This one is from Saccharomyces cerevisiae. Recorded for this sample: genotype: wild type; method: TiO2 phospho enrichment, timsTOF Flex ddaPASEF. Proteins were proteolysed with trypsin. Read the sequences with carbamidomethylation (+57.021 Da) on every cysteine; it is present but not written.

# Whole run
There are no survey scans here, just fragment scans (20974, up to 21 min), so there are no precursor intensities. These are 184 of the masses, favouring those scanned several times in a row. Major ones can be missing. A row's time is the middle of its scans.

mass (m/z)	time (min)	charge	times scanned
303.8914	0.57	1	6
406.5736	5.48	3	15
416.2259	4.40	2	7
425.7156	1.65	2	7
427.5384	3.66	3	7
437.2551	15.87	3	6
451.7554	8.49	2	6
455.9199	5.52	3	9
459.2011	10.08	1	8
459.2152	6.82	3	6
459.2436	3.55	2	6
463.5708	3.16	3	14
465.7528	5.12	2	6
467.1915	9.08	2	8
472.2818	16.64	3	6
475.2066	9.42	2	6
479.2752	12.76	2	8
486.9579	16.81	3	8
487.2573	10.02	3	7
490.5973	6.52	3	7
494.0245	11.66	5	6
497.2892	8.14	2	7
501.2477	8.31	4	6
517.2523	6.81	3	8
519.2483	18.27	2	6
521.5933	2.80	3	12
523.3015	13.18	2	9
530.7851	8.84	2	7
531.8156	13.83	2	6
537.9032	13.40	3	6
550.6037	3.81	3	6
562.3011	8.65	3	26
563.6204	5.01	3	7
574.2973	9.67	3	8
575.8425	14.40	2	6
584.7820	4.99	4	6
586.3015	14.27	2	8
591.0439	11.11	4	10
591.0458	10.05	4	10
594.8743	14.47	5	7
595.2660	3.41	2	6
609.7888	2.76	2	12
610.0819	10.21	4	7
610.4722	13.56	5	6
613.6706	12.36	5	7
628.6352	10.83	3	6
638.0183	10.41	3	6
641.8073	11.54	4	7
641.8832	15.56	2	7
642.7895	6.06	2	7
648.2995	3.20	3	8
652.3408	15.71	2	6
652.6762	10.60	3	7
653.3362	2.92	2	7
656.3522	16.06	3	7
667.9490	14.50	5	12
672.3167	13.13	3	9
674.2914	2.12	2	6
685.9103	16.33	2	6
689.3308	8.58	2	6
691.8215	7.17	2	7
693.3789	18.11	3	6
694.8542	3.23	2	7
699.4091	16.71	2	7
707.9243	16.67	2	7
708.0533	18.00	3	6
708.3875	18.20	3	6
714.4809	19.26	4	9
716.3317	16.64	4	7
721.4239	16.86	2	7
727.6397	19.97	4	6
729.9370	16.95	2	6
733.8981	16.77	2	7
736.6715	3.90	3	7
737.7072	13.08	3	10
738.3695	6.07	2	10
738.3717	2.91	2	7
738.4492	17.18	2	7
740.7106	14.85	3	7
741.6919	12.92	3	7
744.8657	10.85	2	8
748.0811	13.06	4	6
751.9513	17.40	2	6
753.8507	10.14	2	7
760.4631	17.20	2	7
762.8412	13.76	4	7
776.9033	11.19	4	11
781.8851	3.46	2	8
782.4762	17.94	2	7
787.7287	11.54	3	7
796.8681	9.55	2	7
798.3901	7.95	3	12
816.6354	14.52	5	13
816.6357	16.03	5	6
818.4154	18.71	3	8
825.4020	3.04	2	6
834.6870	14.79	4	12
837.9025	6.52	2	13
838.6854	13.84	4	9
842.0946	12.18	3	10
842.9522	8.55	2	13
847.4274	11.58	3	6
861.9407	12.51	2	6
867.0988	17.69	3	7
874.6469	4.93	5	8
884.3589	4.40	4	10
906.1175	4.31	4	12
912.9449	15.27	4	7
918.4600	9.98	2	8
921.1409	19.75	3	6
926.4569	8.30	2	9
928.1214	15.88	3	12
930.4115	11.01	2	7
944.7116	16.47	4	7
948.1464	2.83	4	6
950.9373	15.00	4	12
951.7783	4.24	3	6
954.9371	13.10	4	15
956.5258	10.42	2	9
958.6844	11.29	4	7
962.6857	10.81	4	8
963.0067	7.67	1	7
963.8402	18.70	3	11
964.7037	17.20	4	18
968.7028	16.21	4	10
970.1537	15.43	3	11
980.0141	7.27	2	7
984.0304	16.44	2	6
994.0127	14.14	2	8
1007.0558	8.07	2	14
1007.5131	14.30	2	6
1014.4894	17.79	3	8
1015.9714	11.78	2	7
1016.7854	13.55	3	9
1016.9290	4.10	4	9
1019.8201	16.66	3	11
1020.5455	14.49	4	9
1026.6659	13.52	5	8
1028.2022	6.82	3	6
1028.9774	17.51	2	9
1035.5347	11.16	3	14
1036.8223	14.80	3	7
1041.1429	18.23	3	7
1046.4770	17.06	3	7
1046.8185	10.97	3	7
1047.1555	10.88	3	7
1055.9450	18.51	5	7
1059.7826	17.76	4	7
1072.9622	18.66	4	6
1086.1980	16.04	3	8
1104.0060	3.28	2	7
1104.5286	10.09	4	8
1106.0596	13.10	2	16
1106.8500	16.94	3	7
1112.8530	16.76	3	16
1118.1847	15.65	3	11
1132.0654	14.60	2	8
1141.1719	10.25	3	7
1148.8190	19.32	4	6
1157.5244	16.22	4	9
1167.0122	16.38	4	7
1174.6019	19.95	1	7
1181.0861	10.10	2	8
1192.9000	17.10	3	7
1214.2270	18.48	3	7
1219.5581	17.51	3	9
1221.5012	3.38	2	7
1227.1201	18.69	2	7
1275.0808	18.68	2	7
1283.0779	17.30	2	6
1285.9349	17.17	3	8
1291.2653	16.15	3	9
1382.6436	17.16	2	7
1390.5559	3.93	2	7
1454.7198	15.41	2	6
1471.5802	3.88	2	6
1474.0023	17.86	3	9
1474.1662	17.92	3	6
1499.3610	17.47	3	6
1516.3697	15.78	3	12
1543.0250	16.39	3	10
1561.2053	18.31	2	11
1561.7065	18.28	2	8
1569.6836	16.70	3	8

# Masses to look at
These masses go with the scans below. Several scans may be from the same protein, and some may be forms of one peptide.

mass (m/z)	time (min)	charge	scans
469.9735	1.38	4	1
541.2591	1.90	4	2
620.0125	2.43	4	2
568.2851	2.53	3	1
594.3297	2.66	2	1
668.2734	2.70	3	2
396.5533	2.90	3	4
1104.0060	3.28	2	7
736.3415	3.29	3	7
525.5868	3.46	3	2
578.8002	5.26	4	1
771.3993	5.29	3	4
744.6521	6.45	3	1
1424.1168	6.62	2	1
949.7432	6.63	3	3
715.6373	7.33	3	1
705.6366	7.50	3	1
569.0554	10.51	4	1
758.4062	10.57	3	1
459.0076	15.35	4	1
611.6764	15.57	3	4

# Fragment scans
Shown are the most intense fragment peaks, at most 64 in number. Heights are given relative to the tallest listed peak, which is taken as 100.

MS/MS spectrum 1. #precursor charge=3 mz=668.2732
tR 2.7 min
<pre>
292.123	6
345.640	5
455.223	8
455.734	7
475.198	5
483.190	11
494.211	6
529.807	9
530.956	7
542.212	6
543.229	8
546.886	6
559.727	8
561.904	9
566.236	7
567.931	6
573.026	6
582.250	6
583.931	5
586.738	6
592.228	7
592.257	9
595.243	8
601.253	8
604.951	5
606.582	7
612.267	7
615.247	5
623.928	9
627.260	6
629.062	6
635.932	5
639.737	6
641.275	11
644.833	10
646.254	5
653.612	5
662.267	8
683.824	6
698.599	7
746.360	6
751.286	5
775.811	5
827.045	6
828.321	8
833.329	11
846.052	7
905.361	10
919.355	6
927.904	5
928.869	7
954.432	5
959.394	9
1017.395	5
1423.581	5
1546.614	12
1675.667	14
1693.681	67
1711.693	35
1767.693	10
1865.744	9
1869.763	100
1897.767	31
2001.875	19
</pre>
Peak annotations: 959.394 -> y10, 1865.744 -> y20, 483.190 -> b6, 615.247 -> b13(2+), 1423.581 -> b15 +HG, 1711.693 -> b19, 1897.767 -> b20 +W, 475.198 -> y5-18, 542.212 -> b12-18(2+), 775.811 -> b17-17(2+), 1693.681 -> b19-18, 1869.763 -> a20, 662.267 -> precursor-18(3+)
First choice: HGSGSGHSSSYGQHGSGSGWS - about even
Source protein: Hornerin (HRNR, Q86YZ3, Homo sapiens), a common contaminant, if the peptide is right

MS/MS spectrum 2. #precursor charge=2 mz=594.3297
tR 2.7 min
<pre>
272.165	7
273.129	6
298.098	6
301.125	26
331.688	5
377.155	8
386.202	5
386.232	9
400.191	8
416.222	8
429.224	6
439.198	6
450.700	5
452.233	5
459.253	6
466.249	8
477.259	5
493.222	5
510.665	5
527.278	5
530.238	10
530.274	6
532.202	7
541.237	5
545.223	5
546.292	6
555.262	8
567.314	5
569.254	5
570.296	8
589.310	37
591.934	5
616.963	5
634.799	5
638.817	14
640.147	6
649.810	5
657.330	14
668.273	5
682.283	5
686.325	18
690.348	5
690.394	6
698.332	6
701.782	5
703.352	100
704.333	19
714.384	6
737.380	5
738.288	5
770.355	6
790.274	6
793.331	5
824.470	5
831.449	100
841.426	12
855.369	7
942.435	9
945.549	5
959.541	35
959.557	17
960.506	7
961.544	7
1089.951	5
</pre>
Peak annotations: 589.310 -> y4, 703.352 -> y5 +N, 831.449 -> y6 +K, 416.222 -> y6(2+), 959.541 -> y7 +K, 386.202 -> y3-17, 686.325 -> y5-17, 429.224 -> int(KNW)
First choice: VEKKNWVER - almost certain

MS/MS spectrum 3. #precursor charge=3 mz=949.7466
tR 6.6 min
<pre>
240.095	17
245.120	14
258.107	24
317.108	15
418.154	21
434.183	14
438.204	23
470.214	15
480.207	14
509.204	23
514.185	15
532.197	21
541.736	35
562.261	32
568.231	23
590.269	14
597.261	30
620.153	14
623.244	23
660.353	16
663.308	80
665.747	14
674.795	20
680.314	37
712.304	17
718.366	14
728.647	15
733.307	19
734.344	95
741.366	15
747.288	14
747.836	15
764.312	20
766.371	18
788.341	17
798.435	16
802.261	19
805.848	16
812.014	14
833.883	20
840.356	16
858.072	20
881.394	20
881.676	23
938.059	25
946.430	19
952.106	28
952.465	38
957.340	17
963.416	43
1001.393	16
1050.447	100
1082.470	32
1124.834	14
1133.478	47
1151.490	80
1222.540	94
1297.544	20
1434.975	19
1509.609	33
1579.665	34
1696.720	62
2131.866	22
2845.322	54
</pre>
Peak annotations: 562.261 -> y5, 663.308 -> y6 +T, 734.344 -> y7 +A, 963.416 -> y9 +ND, 1050.447 -> y10 +S, 1151.490 -> y11 +T, 1222.540 -> y12 +A, 258.107 -> b2 +[+42.0106]-SQ, 680.314 -> b5 +VWH, 881.394 -> b7 +NS, 1082.470 -> b9 +NS, 541.736 -> b9(2+), 1297.544 -> b11 +QS, 1696.720 -> b15, 1133.478 -> y11-18, 240.095 -> b2-18, 597.261 -> b10-17(2+), 1509.609 -> b13-17, 840.356 -> b15-17(2+), 317.108 -> int(SND)
First choice: [+42.0106]-SQVWHNSNSQSNDVATSNDATGSNER - highly likely
Source protein: Transcriptional regulatory protein SIN3 (SIN3, P22579)

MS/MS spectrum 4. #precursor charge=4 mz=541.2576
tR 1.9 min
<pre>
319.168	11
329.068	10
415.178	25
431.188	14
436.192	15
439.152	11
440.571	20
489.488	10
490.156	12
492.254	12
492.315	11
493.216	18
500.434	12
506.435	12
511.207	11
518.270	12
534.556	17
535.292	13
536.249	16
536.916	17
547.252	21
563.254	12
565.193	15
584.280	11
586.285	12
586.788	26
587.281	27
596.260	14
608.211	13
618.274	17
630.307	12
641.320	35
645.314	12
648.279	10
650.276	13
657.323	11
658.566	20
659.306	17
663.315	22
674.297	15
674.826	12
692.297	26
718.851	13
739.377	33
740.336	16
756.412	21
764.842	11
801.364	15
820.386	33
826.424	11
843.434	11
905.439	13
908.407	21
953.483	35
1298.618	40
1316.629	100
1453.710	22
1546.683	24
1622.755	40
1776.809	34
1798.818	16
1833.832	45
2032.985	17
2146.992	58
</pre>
Peak annotations: 756.412 -> y7, 843.434 -> y8 +S, 586.788 -> y12(2+), 630.307 -> y13(2+) +S, 1316.629 -> y14 +G, 1453.710 -> y15 +H, 820.386 -> y17(2+) +GQ[+0.9840], 547.252 -> y17(3+), 1776.809 -> y18 +H, 1833.832 -> y19 +G, 596.260 -> b13(2+), 563.254 -> b18(3+), 663.315 -> b21(3+) +SRG, 739.377 -> y7-17, 826.424 -> y8-17, 953.483 -> y9-18, 1298.618 -> y14-18, 1622.755 -> y17-17, 908.407 -> y19-18(2+), 692.297 -> b7-17, 415.178 -> b8-17(2+)
First choice: QSLGHGQ[+0.9840]HGSGSGQSPSPSRGR - highly likely
Source protein: Hornerin (HRNR, Q86YZ3, Homo sapiens), a common contaminant

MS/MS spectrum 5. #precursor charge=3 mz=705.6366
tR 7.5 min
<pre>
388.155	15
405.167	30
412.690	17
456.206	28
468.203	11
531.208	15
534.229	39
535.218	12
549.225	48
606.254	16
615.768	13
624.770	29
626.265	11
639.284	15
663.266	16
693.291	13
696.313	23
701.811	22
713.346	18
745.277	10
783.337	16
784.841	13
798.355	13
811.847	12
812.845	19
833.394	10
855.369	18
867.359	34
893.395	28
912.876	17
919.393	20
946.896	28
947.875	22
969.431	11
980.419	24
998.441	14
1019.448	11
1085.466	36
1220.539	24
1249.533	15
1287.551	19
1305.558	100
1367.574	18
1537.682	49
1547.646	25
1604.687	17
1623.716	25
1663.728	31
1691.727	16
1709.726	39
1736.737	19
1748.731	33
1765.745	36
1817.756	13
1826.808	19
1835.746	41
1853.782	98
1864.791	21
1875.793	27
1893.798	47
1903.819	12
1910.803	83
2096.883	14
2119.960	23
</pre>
Peak annotations: 867.359 -> y9, 639.284 -> b7, 696.313 -> b8 +G, 412.690 -> b9(2+) +Q, 456.206 -> b10(2+) +S, 998.441 -> b11 +S, 1085.466 -> b12 +S, 624.770 -> b13(2+) +Y, 1305.558 -> b14 +G, 701.811 -> b15(2+) +P, 783.337 -> b16(2+) +Y, 811.847 -> b17(2+) +G, 1709.726 -> b18 +S, 855.369 -> b18(2+), 1853.782 -> b20 +GS, 1910.803 -> b21 +G, 388.155 -> y4-18, 893.395 -> b10-18, 980.419 -> b11-18, 534.229 -> b12-18(2+), 615.768 -> b13-18(2+), 1287.551 -> b14-18, 693.291 -> b15-17(2+), 1547.646 -> b16-18, 1604.687 -> b17-18, 1691.727 -> b18-18, 1748.731 -> b19-18, 1835.746 -> b20-18, 1893.798 -> b21-17, 946.896 -> b21-18(2+)
First choice: GRHGSGSGQSSSYGPYGSGSGW - almost certain
Source protein: Hornerin (HRNR, Q86YZ3, Homo sapiens), a common contaminant

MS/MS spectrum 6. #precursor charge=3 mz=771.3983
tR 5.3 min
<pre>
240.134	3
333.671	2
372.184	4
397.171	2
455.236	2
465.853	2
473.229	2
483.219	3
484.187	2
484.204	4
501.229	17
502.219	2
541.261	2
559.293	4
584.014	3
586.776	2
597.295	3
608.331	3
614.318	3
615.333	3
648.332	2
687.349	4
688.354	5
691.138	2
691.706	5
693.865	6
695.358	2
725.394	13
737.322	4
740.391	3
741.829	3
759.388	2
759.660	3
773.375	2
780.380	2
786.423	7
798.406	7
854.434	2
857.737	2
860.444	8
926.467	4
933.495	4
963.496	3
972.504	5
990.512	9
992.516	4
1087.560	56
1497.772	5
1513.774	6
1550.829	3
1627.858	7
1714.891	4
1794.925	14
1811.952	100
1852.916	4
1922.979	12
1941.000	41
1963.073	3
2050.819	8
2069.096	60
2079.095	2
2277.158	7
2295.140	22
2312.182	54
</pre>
Peak annotations: 559.293 -> y4, 687.349 -> y5 +Q, 786.423 -> y6 +V, 933.495 -> y7 +F, 990.512 -> y8 +G, 1087.560 -> y9 +P, 608.331 -> y10(2+) +K, 693.865 -> y12(2+) +GN, 1627.858 -> y14 +LQ, 1714.891 -> y15 +S, 1811.952 -> y16 +P, 1941.000 -> y17 +E, 2069.096 -> y18 +K, 372.184 -> b3 +NEK, 501.229 -> b4 +E, 798.406 -> b7 +PSL, 926.467 -> b8 +Q, 1497.772 -> y13-17, 1794.925 -> y16-17, 1922.979 -> y17-18, 483.219 -> b4-18, 484.204 -> b4-17, 780.380 -> b7-18, 2312.182 -> precursor, 597.295 -> int(PSLQGN)
First choice: NEKEPSLQGNKPGFVQQQQR - almost certain
Source protein: Transcriptional regulatory protein SIN3 (SIN3, P22579)

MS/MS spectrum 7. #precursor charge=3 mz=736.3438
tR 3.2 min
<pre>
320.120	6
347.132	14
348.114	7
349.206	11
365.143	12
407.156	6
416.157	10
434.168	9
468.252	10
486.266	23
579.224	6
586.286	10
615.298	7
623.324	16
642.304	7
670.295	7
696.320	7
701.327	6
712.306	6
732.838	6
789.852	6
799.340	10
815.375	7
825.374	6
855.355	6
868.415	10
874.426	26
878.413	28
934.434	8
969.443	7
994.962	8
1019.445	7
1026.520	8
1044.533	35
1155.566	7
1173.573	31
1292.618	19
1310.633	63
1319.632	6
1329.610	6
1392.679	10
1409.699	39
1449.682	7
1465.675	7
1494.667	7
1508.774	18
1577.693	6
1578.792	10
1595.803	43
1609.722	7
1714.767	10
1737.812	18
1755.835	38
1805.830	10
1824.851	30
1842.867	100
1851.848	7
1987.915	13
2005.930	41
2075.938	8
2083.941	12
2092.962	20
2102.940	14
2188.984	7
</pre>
Peak annotations: 349.206 -> y3 +TTK, 486.266 -> y4 +H, 623.324 -> y5 +H, 874.426 -> y7 +HN, 1044.533 -> y9 +GL, 1173.573 -> y10 +E, 1310.633 -> y11 +H, 1409.699 -> y12 +V, 1508.774 -> y13 +V, 1595.803 -> y14 +S, 1755.835 -> y15 +C, 878.413 -> y15(2+), 1842.867 -> y16 +S, 2005.930 -> y17 +Y, 2092.962 -> y18 +S, 365.143 -> b3 +NSY, 468.252 -> y4-18, 1026.520 -> y9-18, 1155.566 -> y10-18, 1292.618 -> y11-18, 1392.679 -> y12-17, 1737.812 -> y15-18, 1824.851 -> y16-18, 1987.915 -> y17-18, 994.962 -> y17-17(2+), 2075.938 -> y18-17, 347.132 -> b3-18, 348.114 -> b3-17, 434.168 -> b4-18
First choice: NSYSCSVVHEGLHNHHTTK - almost certain

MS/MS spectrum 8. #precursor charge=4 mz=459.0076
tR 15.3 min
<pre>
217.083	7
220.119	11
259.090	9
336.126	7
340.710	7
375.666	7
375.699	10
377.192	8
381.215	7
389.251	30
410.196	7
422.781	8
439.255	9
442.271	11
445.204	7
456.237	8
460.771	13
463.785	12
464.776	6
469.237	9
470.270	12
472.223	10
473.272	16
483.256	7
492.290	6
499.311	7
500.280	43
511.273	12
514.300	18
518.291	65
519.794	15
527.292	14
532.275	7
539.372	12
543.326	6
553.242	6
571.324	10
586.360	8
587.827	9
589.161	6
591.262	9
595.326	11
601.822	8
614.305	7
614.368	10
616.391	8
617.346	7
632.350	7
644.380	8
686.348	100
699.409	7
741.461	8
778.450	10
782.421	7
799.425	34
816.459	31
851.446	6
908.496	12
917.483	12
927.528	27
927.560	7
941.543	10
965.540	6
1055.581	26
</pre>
Peak annotations: 389.251 -> y3 +LTR, 518.291 -> y4 +E, 778.450 -> y6 +FL, 470.270 -> b4, 571.324 -> b5 +T, 686.348 -> b6 +D, 799.425 -> b7 +I, 927.528 -> b8 +K, 1055.581 -> b9 +Q, 601.822 -> b10(2+) +F, 439.255 -> b11(3+) +L, 500.280 -> y4-18, 381.215 -> y6-17(2+), 543.326 -> a5, 217.083 -> int(TD)
First choice: AREITDIKQFLELTR - almost certain
Source protein: Large ribosomal subunit protein eL38 (RPL38, P49167)

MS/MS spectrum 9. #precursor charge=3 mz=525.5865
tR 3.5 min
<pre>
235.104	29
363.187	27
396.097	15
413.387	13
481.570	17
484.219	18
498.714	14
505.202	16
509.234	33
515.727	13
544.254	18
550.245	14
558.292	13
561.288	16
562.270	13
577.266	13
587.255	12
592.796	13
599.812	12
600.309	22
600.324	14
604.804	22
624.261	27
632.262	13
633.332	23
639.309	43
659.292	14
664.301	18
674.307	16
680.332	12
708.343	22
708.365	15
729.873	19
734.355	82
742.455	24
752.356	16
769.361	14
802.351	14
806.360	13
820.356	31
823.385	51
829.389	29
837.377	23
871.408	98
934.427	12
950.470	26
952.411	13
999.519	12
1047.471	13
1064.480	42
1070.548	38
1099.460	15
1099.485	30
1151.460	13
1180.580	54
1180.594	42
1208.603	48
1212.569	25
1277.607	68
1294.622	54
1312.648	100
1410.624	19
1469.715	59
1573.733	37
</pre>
Peak annotations: 363.187 -> y3 +DTK, 734.355 -> y6 +EEI, 871.408 -> y7 +H, 999.519 -> y8 +K, 1070.548 -> y9 +A, 599.812 -> y10(2+) +Q, 1312.648 -> y11 +N, 505.202 -> b4, 1099.485 -> b9, 550.245 -> b9(2+), 1212.569 -> b10 +I, 664.301 -> b11(2+) +D, 1180.594 -> y10-18, 1294.622 -> y11-18, 823.385 -> b7-18, 952.411 -> b8-18, 1410.624 -> b12-18, 235.104 -> a2, 509.234 -> int(HEEI)
First choice: DFNQAKHEEIDTK - almost certain
Source protein: Small ribosomal subunit protein eS10A (RPS10A, Q08745) (or a close relative)

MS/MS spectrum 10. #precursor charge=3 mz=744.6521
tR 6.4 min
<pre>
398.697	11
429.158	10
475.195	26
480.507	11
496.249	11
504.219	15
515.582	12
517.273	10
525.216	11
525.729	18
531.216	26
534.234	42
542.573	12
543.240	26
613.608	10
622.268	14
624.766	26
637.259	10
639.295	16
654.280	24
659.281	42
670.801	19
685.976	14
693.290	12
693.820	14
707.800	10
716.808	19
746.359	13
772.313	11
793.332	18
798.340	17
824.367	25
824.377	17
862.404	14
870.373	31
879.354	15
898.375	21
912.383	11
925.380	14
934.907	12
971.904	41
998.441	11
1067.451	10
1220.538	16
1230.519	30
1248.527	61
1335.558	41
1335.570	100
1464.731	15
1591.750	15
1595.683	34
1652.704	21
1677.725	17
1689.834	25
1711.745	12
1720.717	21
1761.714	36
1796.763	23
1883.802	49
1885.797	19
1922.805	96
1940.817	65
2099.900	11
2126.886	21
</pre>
Peak annotations: 637.259 -> y7, 639.295 -> b7, 824.377 -> b9 +GQ, 998.441 -> b11 +SS, 543.240 -> b12(2+) +S, 1248.527 -> b13 +Y, 624.766 -> b13(2+), 1335.570 -> b14 +S, 716.808 -> b15(2+) +P, 1595.683 -> b16 +Y, 798.340 -> b16(2+), 1652.704 -> b17 +G, 870.373 -> b18(2+) +S, 1796.763 -> b19 +G, 1883.802 -> b20 +S, 1940.817 -> b21 +G, 2126.886 -> b22 +W, 475.195 -> y5-18, 879.354 -> y9-18, 622.268 -> b7-17, 1067.451 -> b12-18, 534.234 -> b12-18(2+), 1230.519 -> b13-18, 659.281 -> b14-18(2+), 707.800 -> b15-18(2+), 1922.805 -> b21-18, 1220.538 -> a13
First choice: GRHGSGSGQSSSYSPYGSGSGWS - almost certain
Source protein: Hornerin (HRNR, Q86YZ3, Homo sapiens), a common contaminant

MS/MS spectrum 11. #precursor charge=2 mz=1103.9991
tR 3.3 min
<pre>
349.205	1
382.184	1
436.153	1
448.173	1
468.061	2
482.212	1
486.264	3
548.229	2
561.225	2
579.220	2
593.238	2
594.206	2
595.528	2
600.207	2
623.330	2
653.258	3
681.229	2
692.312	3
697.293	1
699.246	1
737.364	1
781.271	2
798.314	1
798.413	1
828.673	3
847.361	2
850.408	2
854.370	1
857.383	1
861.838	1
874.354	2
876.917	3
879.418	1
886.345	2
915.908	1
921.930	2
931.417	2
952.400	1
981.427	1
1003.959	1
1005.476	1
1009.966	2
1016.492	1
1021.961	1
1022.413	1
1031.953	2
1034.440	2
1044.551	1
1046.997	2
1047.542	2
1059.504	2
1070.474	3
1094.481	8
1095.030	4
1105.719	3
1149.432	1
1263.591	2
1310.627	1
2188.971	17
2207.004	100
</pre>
Same neutral mass as scan 7, in a different charge state and at about the same time. Recurring here: that scan's y3, y4, y5, y9 and y11.
Peak annotations: 349.205 -> y3 +TTK, 486.264 -> y4 +H, 623.330 -> y5 +H, 737.364 -> y6 +N, 1044.551 -> y9 +GLH, 1310.627 -> y11 +HE, 798.413 -> y14(2+) +SVV, 921.930 -> y16(2+) +SC, 1046.997 -> y18(2+) +SY, 699.246 -> b6, 798.314 -> b7 +V, 1034.440 -> b9 +VH, 594.206 -> b5-18, 681.229 -> b6-18, 781.271 -> b7-17, 1021.961 -> b18-18(2+), 2207.004 -> precursor
First choice: NSYSCSVVHEGLHNHHTTK - highly likely

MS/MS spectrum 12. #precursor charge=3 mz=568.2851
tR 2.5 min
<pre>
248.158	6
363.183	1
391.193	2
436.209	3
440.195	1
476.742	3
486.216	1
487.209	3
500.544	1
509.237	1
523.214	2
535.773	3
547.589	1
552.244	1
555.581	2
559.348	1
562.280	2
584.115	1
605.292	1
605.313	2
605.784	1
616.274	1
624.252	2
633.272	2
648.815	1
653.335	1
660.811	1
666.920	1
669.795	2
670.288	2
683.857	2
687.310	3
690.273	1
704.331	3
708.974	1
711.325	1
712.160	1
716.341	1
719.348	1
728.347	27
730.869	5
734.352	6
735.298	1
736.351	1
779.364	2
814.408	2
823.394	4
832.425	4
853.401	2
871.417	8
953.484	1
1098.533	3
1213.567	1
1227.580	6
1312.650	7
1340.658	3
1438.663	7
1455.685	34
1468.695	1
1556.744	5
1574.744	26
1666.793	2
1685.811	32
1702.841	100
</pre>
Relative to scan 9, this peptide measures about 128.10 Da heavier. Recurring here: that scan's y3, y6, y7 and y11. Moved by the same mass, divided by the ion's charge: scan 9's b9 to 1227.580 (b10 here), b10 to 1340.658 (b11 here), b11(2+) to 728.347 (b12(2+) here).
Peak annotations: 248.158 -> y2 +TK, 363.183 -> y3 +D, 605.313 -> y5 +EI, 734.352 -> y6 +E, 871.417 -> y7 +H, 436.209 -> y7(2+), 535.773 -> y9(2+) +AK, 1312.650 -> y11 +NQ, 1574.744 -> y13 +DF, 391.193 -> b3 +KDF, 704.331 -> b6 +NQA, 832.425 -> b7 +K, 1098.533 -> b9 +HE, 1227.580 -> b10 +E, 1340.658 -> b11 +I, 1455.685 -> b12 +D, 728.347 -> b12(2+), 1556.744 -> b13 +T, 716.341 -> y6-18, 853.401 -> y7-18, 779.364 -> y13-17(2+), 616.274 -> b5-17, 687.310 -> b6-17, 814.408 -> b7-18, 476.742 -> b8-17(2+), 605.292 -> b10-18(2+), 605.784 -> b10-17(2+), 1438.663 -> b12-17, 719.348 -> b12-18(2+), 562.280 -> precursor-18(3+), 1702.841 -> precursor, 509.237 -> int(HEEI)
First choice: KDFNQAKHEEIDTK - almost certain
Source protein: Small ribosomal subunit protein eS10A (RPS10A, Q08745) (or a close relative)

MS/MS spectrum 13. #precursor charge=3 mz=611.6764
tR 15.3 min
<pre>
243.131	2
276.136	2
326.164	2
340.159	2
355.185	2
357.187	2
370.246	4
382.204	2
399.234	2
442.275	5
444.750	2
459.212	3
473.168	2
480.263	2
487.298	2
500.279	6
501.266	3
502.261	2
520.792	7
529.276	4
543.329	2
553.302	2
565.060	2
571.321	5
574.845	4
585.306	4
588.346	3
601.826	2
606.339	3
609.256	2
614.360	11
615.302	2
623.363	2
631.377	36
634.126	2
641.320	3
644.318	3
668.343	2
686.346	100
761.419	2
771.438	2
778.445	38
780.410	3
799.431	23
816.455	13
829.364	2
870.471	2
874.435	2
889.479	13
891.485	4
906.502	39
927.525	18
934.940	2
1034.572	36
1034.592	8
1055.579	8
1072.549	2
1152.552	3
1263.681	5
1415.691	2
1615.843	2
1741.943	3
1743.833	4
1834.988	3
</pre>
Same neutral mass as scan 8, at another charge and at about the same time. Recurring here: scan 8's b5, b6, b7, b8, b9, b10(2+) and y6.
Peak annotations: 631.377 -> y5, 778.445 -> y6 +F, 906.502 -> y7 +Q, 1034.592 -> y8 +K, 357.187 -> b3 +ARE, 571.321 -> b5 +IT, 686.346 -> b6 +D, 799.431 -> b7 +I, 927.525 -> b8 +K, 1055.579 -> b9 +Q, 601.826 -> b10(2+) +F, 500.279 -> y4-18, 501.266 -> y4-17, 761.419 -> y6-17, 889.479 -> y7-17, 444.750 -> y7-18(2+), 340.159 -> b3-17, 553.302 -> b5-18, 668.343 -> b6-18, 771.438 -> a7, 276.136 -> int(QF), 370.246 -> int(IKQ), 399.234 -> int(REI)
First choice: AREITDIKQFLELTR - almost certain
Source protein: Large ribosomal subunit protein eL38 (RPL38, P49167)

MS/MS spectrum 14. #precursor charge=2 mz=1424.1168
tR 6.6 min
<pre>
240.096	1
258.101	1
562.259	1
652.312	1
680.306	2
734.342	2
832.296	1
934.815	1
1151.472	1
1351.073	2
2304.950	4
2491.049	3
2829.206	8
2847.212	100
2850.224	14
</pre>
The same neutral mass as scan 3, at another charge and at about the same time. The peaks in common include that scan's b5, y5, y7 and y11.
Peak annotations: 562.259 -> y5, 734.342 -> y7 +AT, 1151.472 -> y11, 2304.950 -> y22, 2491.049 -> y23 +W, 680.306 -> b5, 1351.073 -> y25-17(2+), 240.096 -> b2-18, 2847.212 -> precursor
First choice: [+42.0106]-SQVWHNSNSQSNDVATSNDATGSNER - about even
Source protein: Transcriptional regulatory protein SIN3 (SIN3, P22579), if the peptide is right

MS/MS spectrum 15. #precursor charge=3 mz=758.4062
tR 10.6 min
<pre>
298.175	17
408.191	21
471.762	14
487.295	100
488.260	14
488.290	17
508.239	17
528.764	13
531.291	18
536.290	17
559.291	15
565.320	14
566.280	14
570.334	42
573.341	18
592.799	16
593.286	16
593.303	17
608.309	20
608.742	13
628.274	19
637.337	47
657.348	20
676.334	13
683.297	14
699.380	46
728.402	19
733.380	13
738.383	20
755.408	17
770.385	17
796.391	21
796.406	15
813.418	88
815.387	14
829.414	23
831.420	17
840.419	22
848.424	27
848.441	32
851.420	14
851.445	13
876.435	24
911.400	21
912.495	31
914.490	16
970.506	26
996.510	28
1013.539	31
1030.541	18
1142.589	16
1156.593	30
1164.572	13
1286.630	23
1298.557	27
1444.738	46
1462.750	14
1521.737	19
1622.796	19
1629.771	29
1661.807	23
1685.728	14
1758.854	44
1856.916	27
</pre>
Peak annotations: 592.799 -> b9(2+), 1444.738 -> b11 +LF, 851.420 -> b13(2+) +QE, 1758.854 -> b14 +G, 738.383 -> b6-18, 876.435 -> b7-17, 970.506 -> b16-17(2+), 593.303 -> b9(2+) 13C
First choice: EDRNKIHQYLFQEGVVVAK - about even
Source protein: Small ribosomal subunit protein eS10A (RPS10A, Q08745), if the peptide is right

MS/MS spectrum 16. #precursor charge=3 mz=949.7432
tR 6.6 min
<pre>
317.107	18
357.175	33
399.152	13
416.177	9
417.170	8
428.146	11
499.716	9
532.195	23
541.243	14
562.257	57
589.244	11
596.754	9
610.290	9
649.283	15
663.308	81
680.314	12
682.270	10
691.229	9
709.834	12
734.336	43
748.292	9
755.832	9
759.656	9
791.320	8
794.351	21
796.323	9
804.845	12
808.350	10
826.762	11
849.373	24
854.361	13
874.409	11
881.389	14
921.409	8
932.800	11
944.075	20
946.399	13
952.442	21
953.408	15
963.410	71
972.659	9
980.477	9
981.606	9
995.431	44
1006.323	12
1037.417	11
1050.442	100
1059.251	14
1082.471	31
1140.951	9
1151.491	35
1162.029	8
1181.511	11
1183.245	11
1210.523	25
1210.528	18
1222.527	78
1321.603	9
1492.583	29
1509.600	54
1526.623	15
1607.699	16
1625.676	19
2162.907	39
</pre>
Same precursor as scan 3 and at about the same time. Shared peaks include that scan's b9, y5, y6, y7, y9, y10, y11 and y12.
Peak annotations: 562.257 -> y5, 663.308 -> y6 +T, 734.336 -> y7 +A, 849.373 -> y8 +D, 963.410 -> y9 +N, 1050.442 -> y10 +S, 1151.491 -> y11 +T, 1222.527 -> y12 +A, 1321.603 -> y13 +V, 357.175 -> b3 +[+42.0106]-SQV, 680.314 -> b5 +WH, 794.351 -> b6 +N, 881.389 -> b7 +S, 995.431 -> b8 +N, 1082.471 -> b9 +S, 1210.523 -> b10 +Q, 649.283 -> b11(2+) +S, 1526.623 -> b13 +ND, 596.754 -> b10-18(2+), 1509.600 -> b13-17, 944.075 -> precursor-17(3+), 317.107 -> int(SND), 416.177 -> int(SNDV), 417.170 -> int(SNSQ)
First choice: [+42.0106]-SQVWHNSNSQSNDVATSNDATGSNER - almost certain
Source protein: Transcriptional regulatory protein SIN3 (SIN3, P22579)

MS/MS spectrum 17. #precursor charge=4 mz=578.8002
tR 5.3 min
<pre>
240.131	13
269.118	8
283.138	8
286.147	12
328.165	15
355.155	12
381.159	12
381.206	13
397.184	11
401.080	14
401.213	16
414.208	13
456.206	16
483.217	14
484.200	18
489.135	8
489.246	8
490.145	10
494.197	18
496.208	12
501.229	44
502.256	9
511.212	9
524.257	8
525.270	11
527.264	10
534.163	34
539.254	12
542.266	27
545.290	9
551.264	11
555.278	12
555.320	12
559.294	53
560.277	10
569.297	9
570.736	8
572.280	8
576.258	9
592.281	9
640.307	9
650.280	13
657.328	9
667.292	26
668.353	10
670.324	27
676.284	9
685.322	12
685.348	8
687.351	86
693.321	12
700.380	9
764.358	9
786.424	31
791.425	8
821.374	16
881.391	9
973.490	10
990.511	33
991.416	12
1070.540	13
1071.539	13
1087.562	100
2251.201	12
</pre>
Same neutral mass as scan 6, in a different charge state and at about the same time. The peaks in common include that scan's b4, y4, y5, y6, y8 and y9.
Peak annotations: 559.294 -> y4, 687.351 -> y5 +Q, 786.424 -> y6 +V, 990.511 -> y8 +GF, 1087.562 -> y9 +P, 501.229 -> b4, 414.208 -> y3-17, 542.266 -> y4-17, 670.324 -> y5-17, 973.490 -> y8-17, 1070.540 -> y9-17, 685.348 -> y12-17(2+), 483.217 -> b4-18, 484.200 -> b4-17, 1071.539 -> y9-17 13C
First choice: NEKEPSLQGNKPGFVQQQQR - highly likely
Source protein: Transcriptional regulatory protein SIN3 (SIN3, P22579)

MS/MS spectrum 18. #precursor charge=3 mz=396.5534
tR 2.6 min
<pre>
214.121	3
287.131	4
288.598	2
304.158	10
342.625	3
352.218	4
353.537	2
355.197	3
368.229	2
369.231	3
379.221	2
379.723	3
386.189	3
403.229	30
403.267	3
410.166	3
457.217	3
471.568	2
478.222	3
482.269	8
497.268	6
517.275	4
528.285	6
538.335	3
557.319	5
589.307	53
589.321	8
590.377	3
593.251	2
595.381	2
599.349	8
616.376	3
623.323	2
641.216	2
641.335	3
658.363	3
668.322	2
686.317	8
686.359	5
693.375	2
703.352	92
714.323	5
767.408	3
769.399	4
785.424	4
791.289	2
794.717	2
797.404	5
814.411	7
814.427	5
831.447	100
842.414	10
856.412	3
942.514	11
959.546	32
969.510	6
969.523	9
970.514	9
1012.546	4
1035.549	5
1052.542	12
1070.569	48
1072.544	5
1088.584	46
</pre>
Same neutral mass as scan 2, in a different charge state and at about the same time. Shared peaks include scan 2's y4, y5, y6 and y7.
Peak annotations: 304.158 -> y2 +ER, 403.229 -> y3 +V, 589.307 -> y4 +W, 703.352 -> y5 +N, 831.447 -> y6 +K, 959.546 -> y7 +K, 1088.584 -> y8 +E, 599.349 -> b5, 785.424 -> b6 +W, 287.131 -> y2-17, 686.317 -> y5-17, 814.427 -> y6-17, 942.514 -> y7-17, 1070.569 -> y8-18, 767.408 -> b6-18, 557.319 -> int(KKNW)
First choice: VEKKNWVER - almost certain

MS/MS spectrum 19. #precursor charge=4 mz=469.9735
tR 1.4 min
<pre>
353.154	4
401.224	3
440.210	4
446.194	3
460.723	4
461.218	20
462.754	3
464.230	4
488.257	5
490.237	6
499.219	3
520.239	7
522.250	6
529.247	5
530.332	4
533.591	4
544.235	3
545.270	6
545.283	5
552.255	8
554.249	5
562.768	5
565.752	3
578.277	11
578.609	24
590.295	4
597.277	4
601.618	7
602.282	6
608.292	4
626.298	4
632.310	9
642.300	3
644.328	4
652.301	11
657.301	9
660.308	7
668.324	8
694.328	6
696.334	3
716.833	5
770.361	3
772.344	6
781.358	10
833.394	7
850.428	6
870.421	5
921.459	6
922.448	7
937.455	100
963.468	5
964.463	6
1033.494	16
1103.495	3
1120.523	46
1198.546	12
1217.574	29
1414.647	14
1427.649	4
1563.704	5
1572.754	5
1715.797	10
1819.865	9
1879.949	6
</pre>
Peak annotations: 520.239 -> y6, 657.301 -> y7 +H, 870.421 -> y9 +GR, 1033.494 -> y10 +Y, 1120.523 -> y11 +S, 1217.574 -> y12 +P, 716.833 -> y14(2+) +QS, 578.277 -> y17(3+) +GSR, 1819.865 -> y18 +S, 660.308 -> b7, 1414.647 -> b14, 446.194 -> y5-17, 1103.495 -> y11-17, 552.255 -> y11-17(2+), 1715.797 -> y17-17, 642.300 -> b7-18, 602.282 -> b12-17(2+), 632.310 -> a7, 626.298 -> precursor(3+)
First choice: GSGSRQSPSYGRHGSGSGR - almost certain
Source protein: Hornerin (HRNR, Q86YZ3, Homo sapiens), a common contaminant

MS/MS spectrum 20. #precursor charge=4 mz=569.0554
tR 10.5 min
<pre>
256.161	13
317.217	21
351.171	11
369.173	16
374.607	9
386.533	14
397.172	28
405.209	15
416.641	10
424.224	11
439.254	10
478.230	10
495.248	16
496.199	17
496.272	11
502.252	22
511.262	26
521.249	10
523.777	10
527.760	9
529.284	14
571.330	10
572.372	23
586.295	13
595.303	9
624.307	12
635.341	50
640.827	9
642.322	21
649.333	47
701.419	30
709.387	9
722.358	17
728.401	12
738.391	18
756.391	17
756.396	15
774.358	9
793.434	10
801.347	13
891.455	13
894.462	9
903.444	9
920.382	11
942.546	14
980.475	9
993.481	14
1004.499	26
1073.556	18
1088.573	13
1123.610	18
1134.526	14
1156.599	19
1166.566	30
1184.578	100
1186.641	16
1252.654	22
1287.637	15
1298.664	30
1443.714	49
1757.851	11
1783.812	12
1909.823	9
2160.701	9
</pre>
Peak annotations: 317.217 -> y3 +VAK, 572.372 -> y6 +GVV, 701.419 -> y7 +E, 756.396 -> b6, 511.262 -> b8(2+) +HQ, 1184.578 -> b9 +Y, 649.333 -> b10(2+) +L, 738.391 -> b6-18, 502.252 -> b8-18(2+), 1166.566 -> b9-18, 640.827 -> b10-17(2+), 728.401 -> a6, 405.209 -> int(QYL), 424.224 -> int(YLF)
First choice: EDRNKIHQYLFQEGVVVAK - highly likely
Source protein: Small ribosomal subunit protein eS10A (RPS10A, Q08745)

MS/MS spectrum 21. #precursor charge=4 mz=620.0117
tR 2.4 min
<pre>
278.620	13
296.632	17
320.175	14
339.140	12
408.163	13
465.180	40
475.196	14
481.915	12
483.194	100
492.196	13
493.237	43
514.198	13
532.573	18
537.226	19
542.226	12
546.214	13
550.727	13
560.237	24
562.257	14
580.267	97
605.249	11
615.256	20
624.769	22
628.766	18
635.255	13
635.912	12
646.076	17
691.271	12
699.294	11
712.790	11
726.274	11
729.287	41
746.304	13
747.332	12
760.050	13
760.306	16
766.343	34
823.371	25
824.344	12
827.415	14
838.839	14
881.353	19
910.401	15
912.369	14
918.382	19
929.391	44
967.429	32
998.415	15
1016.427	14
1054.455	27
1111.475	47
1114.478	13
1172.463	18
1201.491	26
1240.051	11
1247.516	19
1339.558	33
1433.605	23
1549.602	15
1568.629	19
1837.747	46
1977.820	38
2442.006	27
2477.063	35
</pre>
Peak annotations: 493.237 -> y5, 580.267 -> y6 +S, 766.343 -> y7 +W, 823.371 -> y8 +G, 910.401 -> y9 +S, 967.429 -> y10 +G, 1054.455 -> y11 +S, 1111.475 -> y12 +G, 624.769 -> y13(2+) +H, 1433.605 -> y15 +GQ, 929.391 -> y19(2+), 339.140 -> b4, 483.194 -> b6 +SG, 881.353 -> b10, 615.256 -> b13(2+) +YGQ, 475.196 -> b15(3+) +HG, 691.271 -> b22(3+), 562.257 -> y6-18, 1977.820 -> y20-17, 408.163 -> b5-18, 465.180 -> b6-18, 1549.602 -> b17-18
First choice: HGSGSGHSSSYGQHGSGSGWSSSSGR - almost certain
Source protein: Hornerin (HRNR, Q86YZ3, Homo sapiens), a common contaminant

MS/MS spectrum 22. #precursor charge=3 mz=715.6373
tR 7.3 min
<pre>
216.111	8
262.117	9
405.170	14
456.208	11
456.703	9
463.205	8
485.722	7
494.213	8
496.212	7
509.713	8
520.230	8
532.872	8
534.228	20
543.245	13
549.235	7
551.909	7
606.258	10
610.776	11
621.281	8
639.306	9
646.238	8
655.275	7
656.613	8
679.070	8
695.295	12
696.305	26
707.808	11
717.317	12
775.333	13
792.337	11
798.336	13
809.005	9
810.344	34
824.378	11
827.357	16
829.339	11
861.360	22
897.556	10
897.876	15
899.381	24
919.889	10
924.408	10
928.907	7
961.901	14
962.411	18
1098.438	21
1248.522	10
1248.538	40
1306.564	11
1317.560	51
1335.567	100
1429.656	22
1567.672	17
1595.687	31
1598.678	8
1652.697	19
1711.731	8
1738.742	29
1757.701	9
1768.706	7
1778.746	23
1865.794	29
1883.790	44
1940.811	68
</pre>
Compared with scan 10, this peptide measures about 87.04 Da lighter. Shared peaks include scan 10's b12(2+), b13, b14, b16, b16(2+), b17, b20 and b21.
Peak annotations: 262.117 -> y2 +GW, 810.344 -> y8, 639.306 -> b7, 696.305 -> b8 +G, 824.378 -> b9 +Q, 456.208 -> b10(2+) +S, 543.245 -> b12(2+) +SS, 1248.538 -> b13 +Y, 1335.567 -> b14 +S, 1595.687 -> b16 +PY, 798.336 -> b16(2+), 1652.697 -> b17 +G, 1883.790 -> b20 +SGS, 1940.811 -> b21 +G, 792.337 -> y8-18, 621.281 -> b7-18, 534.228 -> b12-18(2+), 1317.560 -> b14-18, 707.808 -> b15-18(2+), 861.360 -> b18-18(2+), 1778.746 -> b19-18, 1865.794 -> b20-18, 961.901 -> b21-18(2+), 962.411 -> b21-17(2+)
First choice: GRHGSGSGQSSSYSPYGSGSGW - almost certain
Source protein: Hornerin (HRNR, Q86YZ3, Homo sapiens), a common contaminant

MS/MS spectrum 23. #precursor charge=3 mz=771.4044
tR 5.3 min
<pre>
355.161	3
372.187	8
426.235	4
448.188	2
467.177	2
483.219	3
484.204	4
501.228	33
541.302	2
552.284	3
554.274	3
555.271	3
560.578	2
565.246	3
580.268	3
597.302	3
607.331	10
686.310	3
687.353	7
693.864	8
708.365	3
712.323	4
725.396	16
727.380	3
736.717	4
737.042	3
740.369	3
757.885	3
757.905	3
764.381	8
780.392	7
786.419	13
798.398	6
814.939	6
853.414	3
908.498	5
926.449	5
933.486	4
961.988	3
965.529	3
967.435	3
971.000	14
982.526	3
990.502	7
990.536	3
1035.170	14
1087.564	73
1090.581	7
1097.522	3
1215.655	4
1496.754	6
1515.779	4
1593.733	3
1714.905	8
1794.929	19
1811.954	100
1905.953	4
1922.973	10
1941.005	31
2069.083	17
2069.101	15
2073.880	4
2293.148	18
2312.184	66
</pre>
The same precursor as scan 6 and at about the same time. Recurring here: that scan's y7, y8, y9, y12(2+), y15, y16, y17 and y18.
Peak annotations: 687.353 -> y5, 786.419 -> y6 +V, 933.486 -> y7 +F, 990.502 -> y8 +G, 1087.564 -> y9 +P, 1215.655 -> y10 +K, 693.864 -> y12(2+) +GN, 757.885 -> y13(2+) +Q, 1714.905 -> y15 +SL, 1811.954 -> y16 +P, 1941.005 -> y17 +E, 971.000 -> y17(2+), 2069.083 -> y18 +K, 372.187 -> b3 +NEK, 501.228 -> b4 +E, 798.398 -> b7 +PSL, 926.449 -> b8 +Q, 1097.522 -> b10 +GN, 1794.929 -> y16-17, 1922.973 -> y17-18, 961.988 -> y17-18(2+), 355.161 -> b3-17, 483.219 -> b4-18, 484.204 -> b4-17, 580.268 -> b5-18, 780.392 -> b7-18, 2312.184 -> precursor, 426.235 -> int(PSLQ), 597.302 -> int(PSLQGN)
First choice: NEKEPSLQGNKPGFVQQQQR - almost certain
Source protein: Transcriptional regulatory protein SIN3 (SIN3, P22579)

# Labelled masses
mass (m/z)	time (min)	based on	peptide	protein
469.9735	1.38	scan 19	GSGSRQSPSYGRHGSGSGR	HRNR of Homo sapiens, a contaminant
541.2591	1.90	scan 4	QSLGHGQ[+0.9840]HGSGSGQSPSPSRGR	HRNR of Homo sapiens, a contaminant
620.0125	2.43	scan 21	HGSGSGHSSSYGQHGSGSGWSSSSGR	HRNR of Homo sapiens, a contaminant
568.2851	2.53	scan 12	KDFNQAKHEEIDTK	RPS10A (or a close relative)
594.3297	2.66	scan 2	VEKKNWVER	-
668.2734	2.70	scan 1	HGSGSGHSSSYGQHGSGSGWS (only a guess)	HRNR of Homo sapiens, a contaminant, if the peptide is right
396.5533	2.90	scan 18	VEKKNWVER	-
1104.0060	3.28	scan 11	NSYSCSVVHEGLHNHHTTK	-
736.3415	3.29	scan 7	NSYSCSVVHEGLHNHHTTK	-
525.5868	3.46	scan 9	DFNQAKHEEIDTK	RPS10A (or a close relative)
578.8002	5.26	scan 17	NEKEPSLQGNKPGFVQQQQR	SIN3
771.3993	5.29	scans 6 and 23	NEKEPSLQGNKPGFVQQQQR	SIN3
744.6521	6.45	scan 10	GRHGSGSGQSSSYSPYGSGSGWS	HRNR of Homo sapiens, a contaminant
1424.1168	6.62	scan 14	[+42.0106]-SQVWHNSNSQSNDVATSNDATGSNER (uncertain)	SIN3, if the peptide is right
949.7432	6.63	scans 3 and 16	[+42.0106]-SQVWHNSNSQSNDVATSNDATGSNER	SIN3
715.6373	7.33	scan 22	GRHGSGSGQSSSYSPYGSGSGW	HRNR of Homo sapiens, a contaminant
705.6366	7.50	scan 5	GRHGSGSGQSSSYGPYGSGSGW	HRNR of Homo sapiens, a contaminant
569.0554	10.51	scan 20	EDRNKIHQYLFQEGVVVAK	RPS10A
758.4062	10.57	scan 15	EDRNKIHQYLFQEGVVVAK (uncertain)	RPS10A, if the peptide is right
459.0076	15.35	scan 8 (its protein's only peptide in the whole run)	AREITDIKQFLELTR	RPL38 (rests on one peptide)
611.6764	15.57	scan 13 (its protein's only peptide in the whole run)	AREITDIKQFLELTR	RPL38 (rests on one peptide)

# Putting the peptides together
- Scans 3, 6, 16, 17 and 23: 2 peptides of Transcriptional regulatory protein SIN3 (SIN3, P22579). These scans cover residues 2-47 of its 1536 residues. Scan 14 may belong here too.
- Scans 4, 5, 10, 19, 21 and 22: 6 peptides of Hornerin (HRNR, Q86YZ3, Homo sapiens), a common contaminant. These scans cover residues 992-1013, 1132-1150, 1365-1390, 1482-1504 and 1952-1973 of its 2850 residues. Scan 1 may belong here too.
- Scans 9, 12 and 20: 3 peptides of Small ribosomal subunit protein eS10A (RPS10A, Q08745). These scans cover residues 6-38 of its 105 residues. 2 of the peptides could also come from a close relative. Scan 15 may belong here too.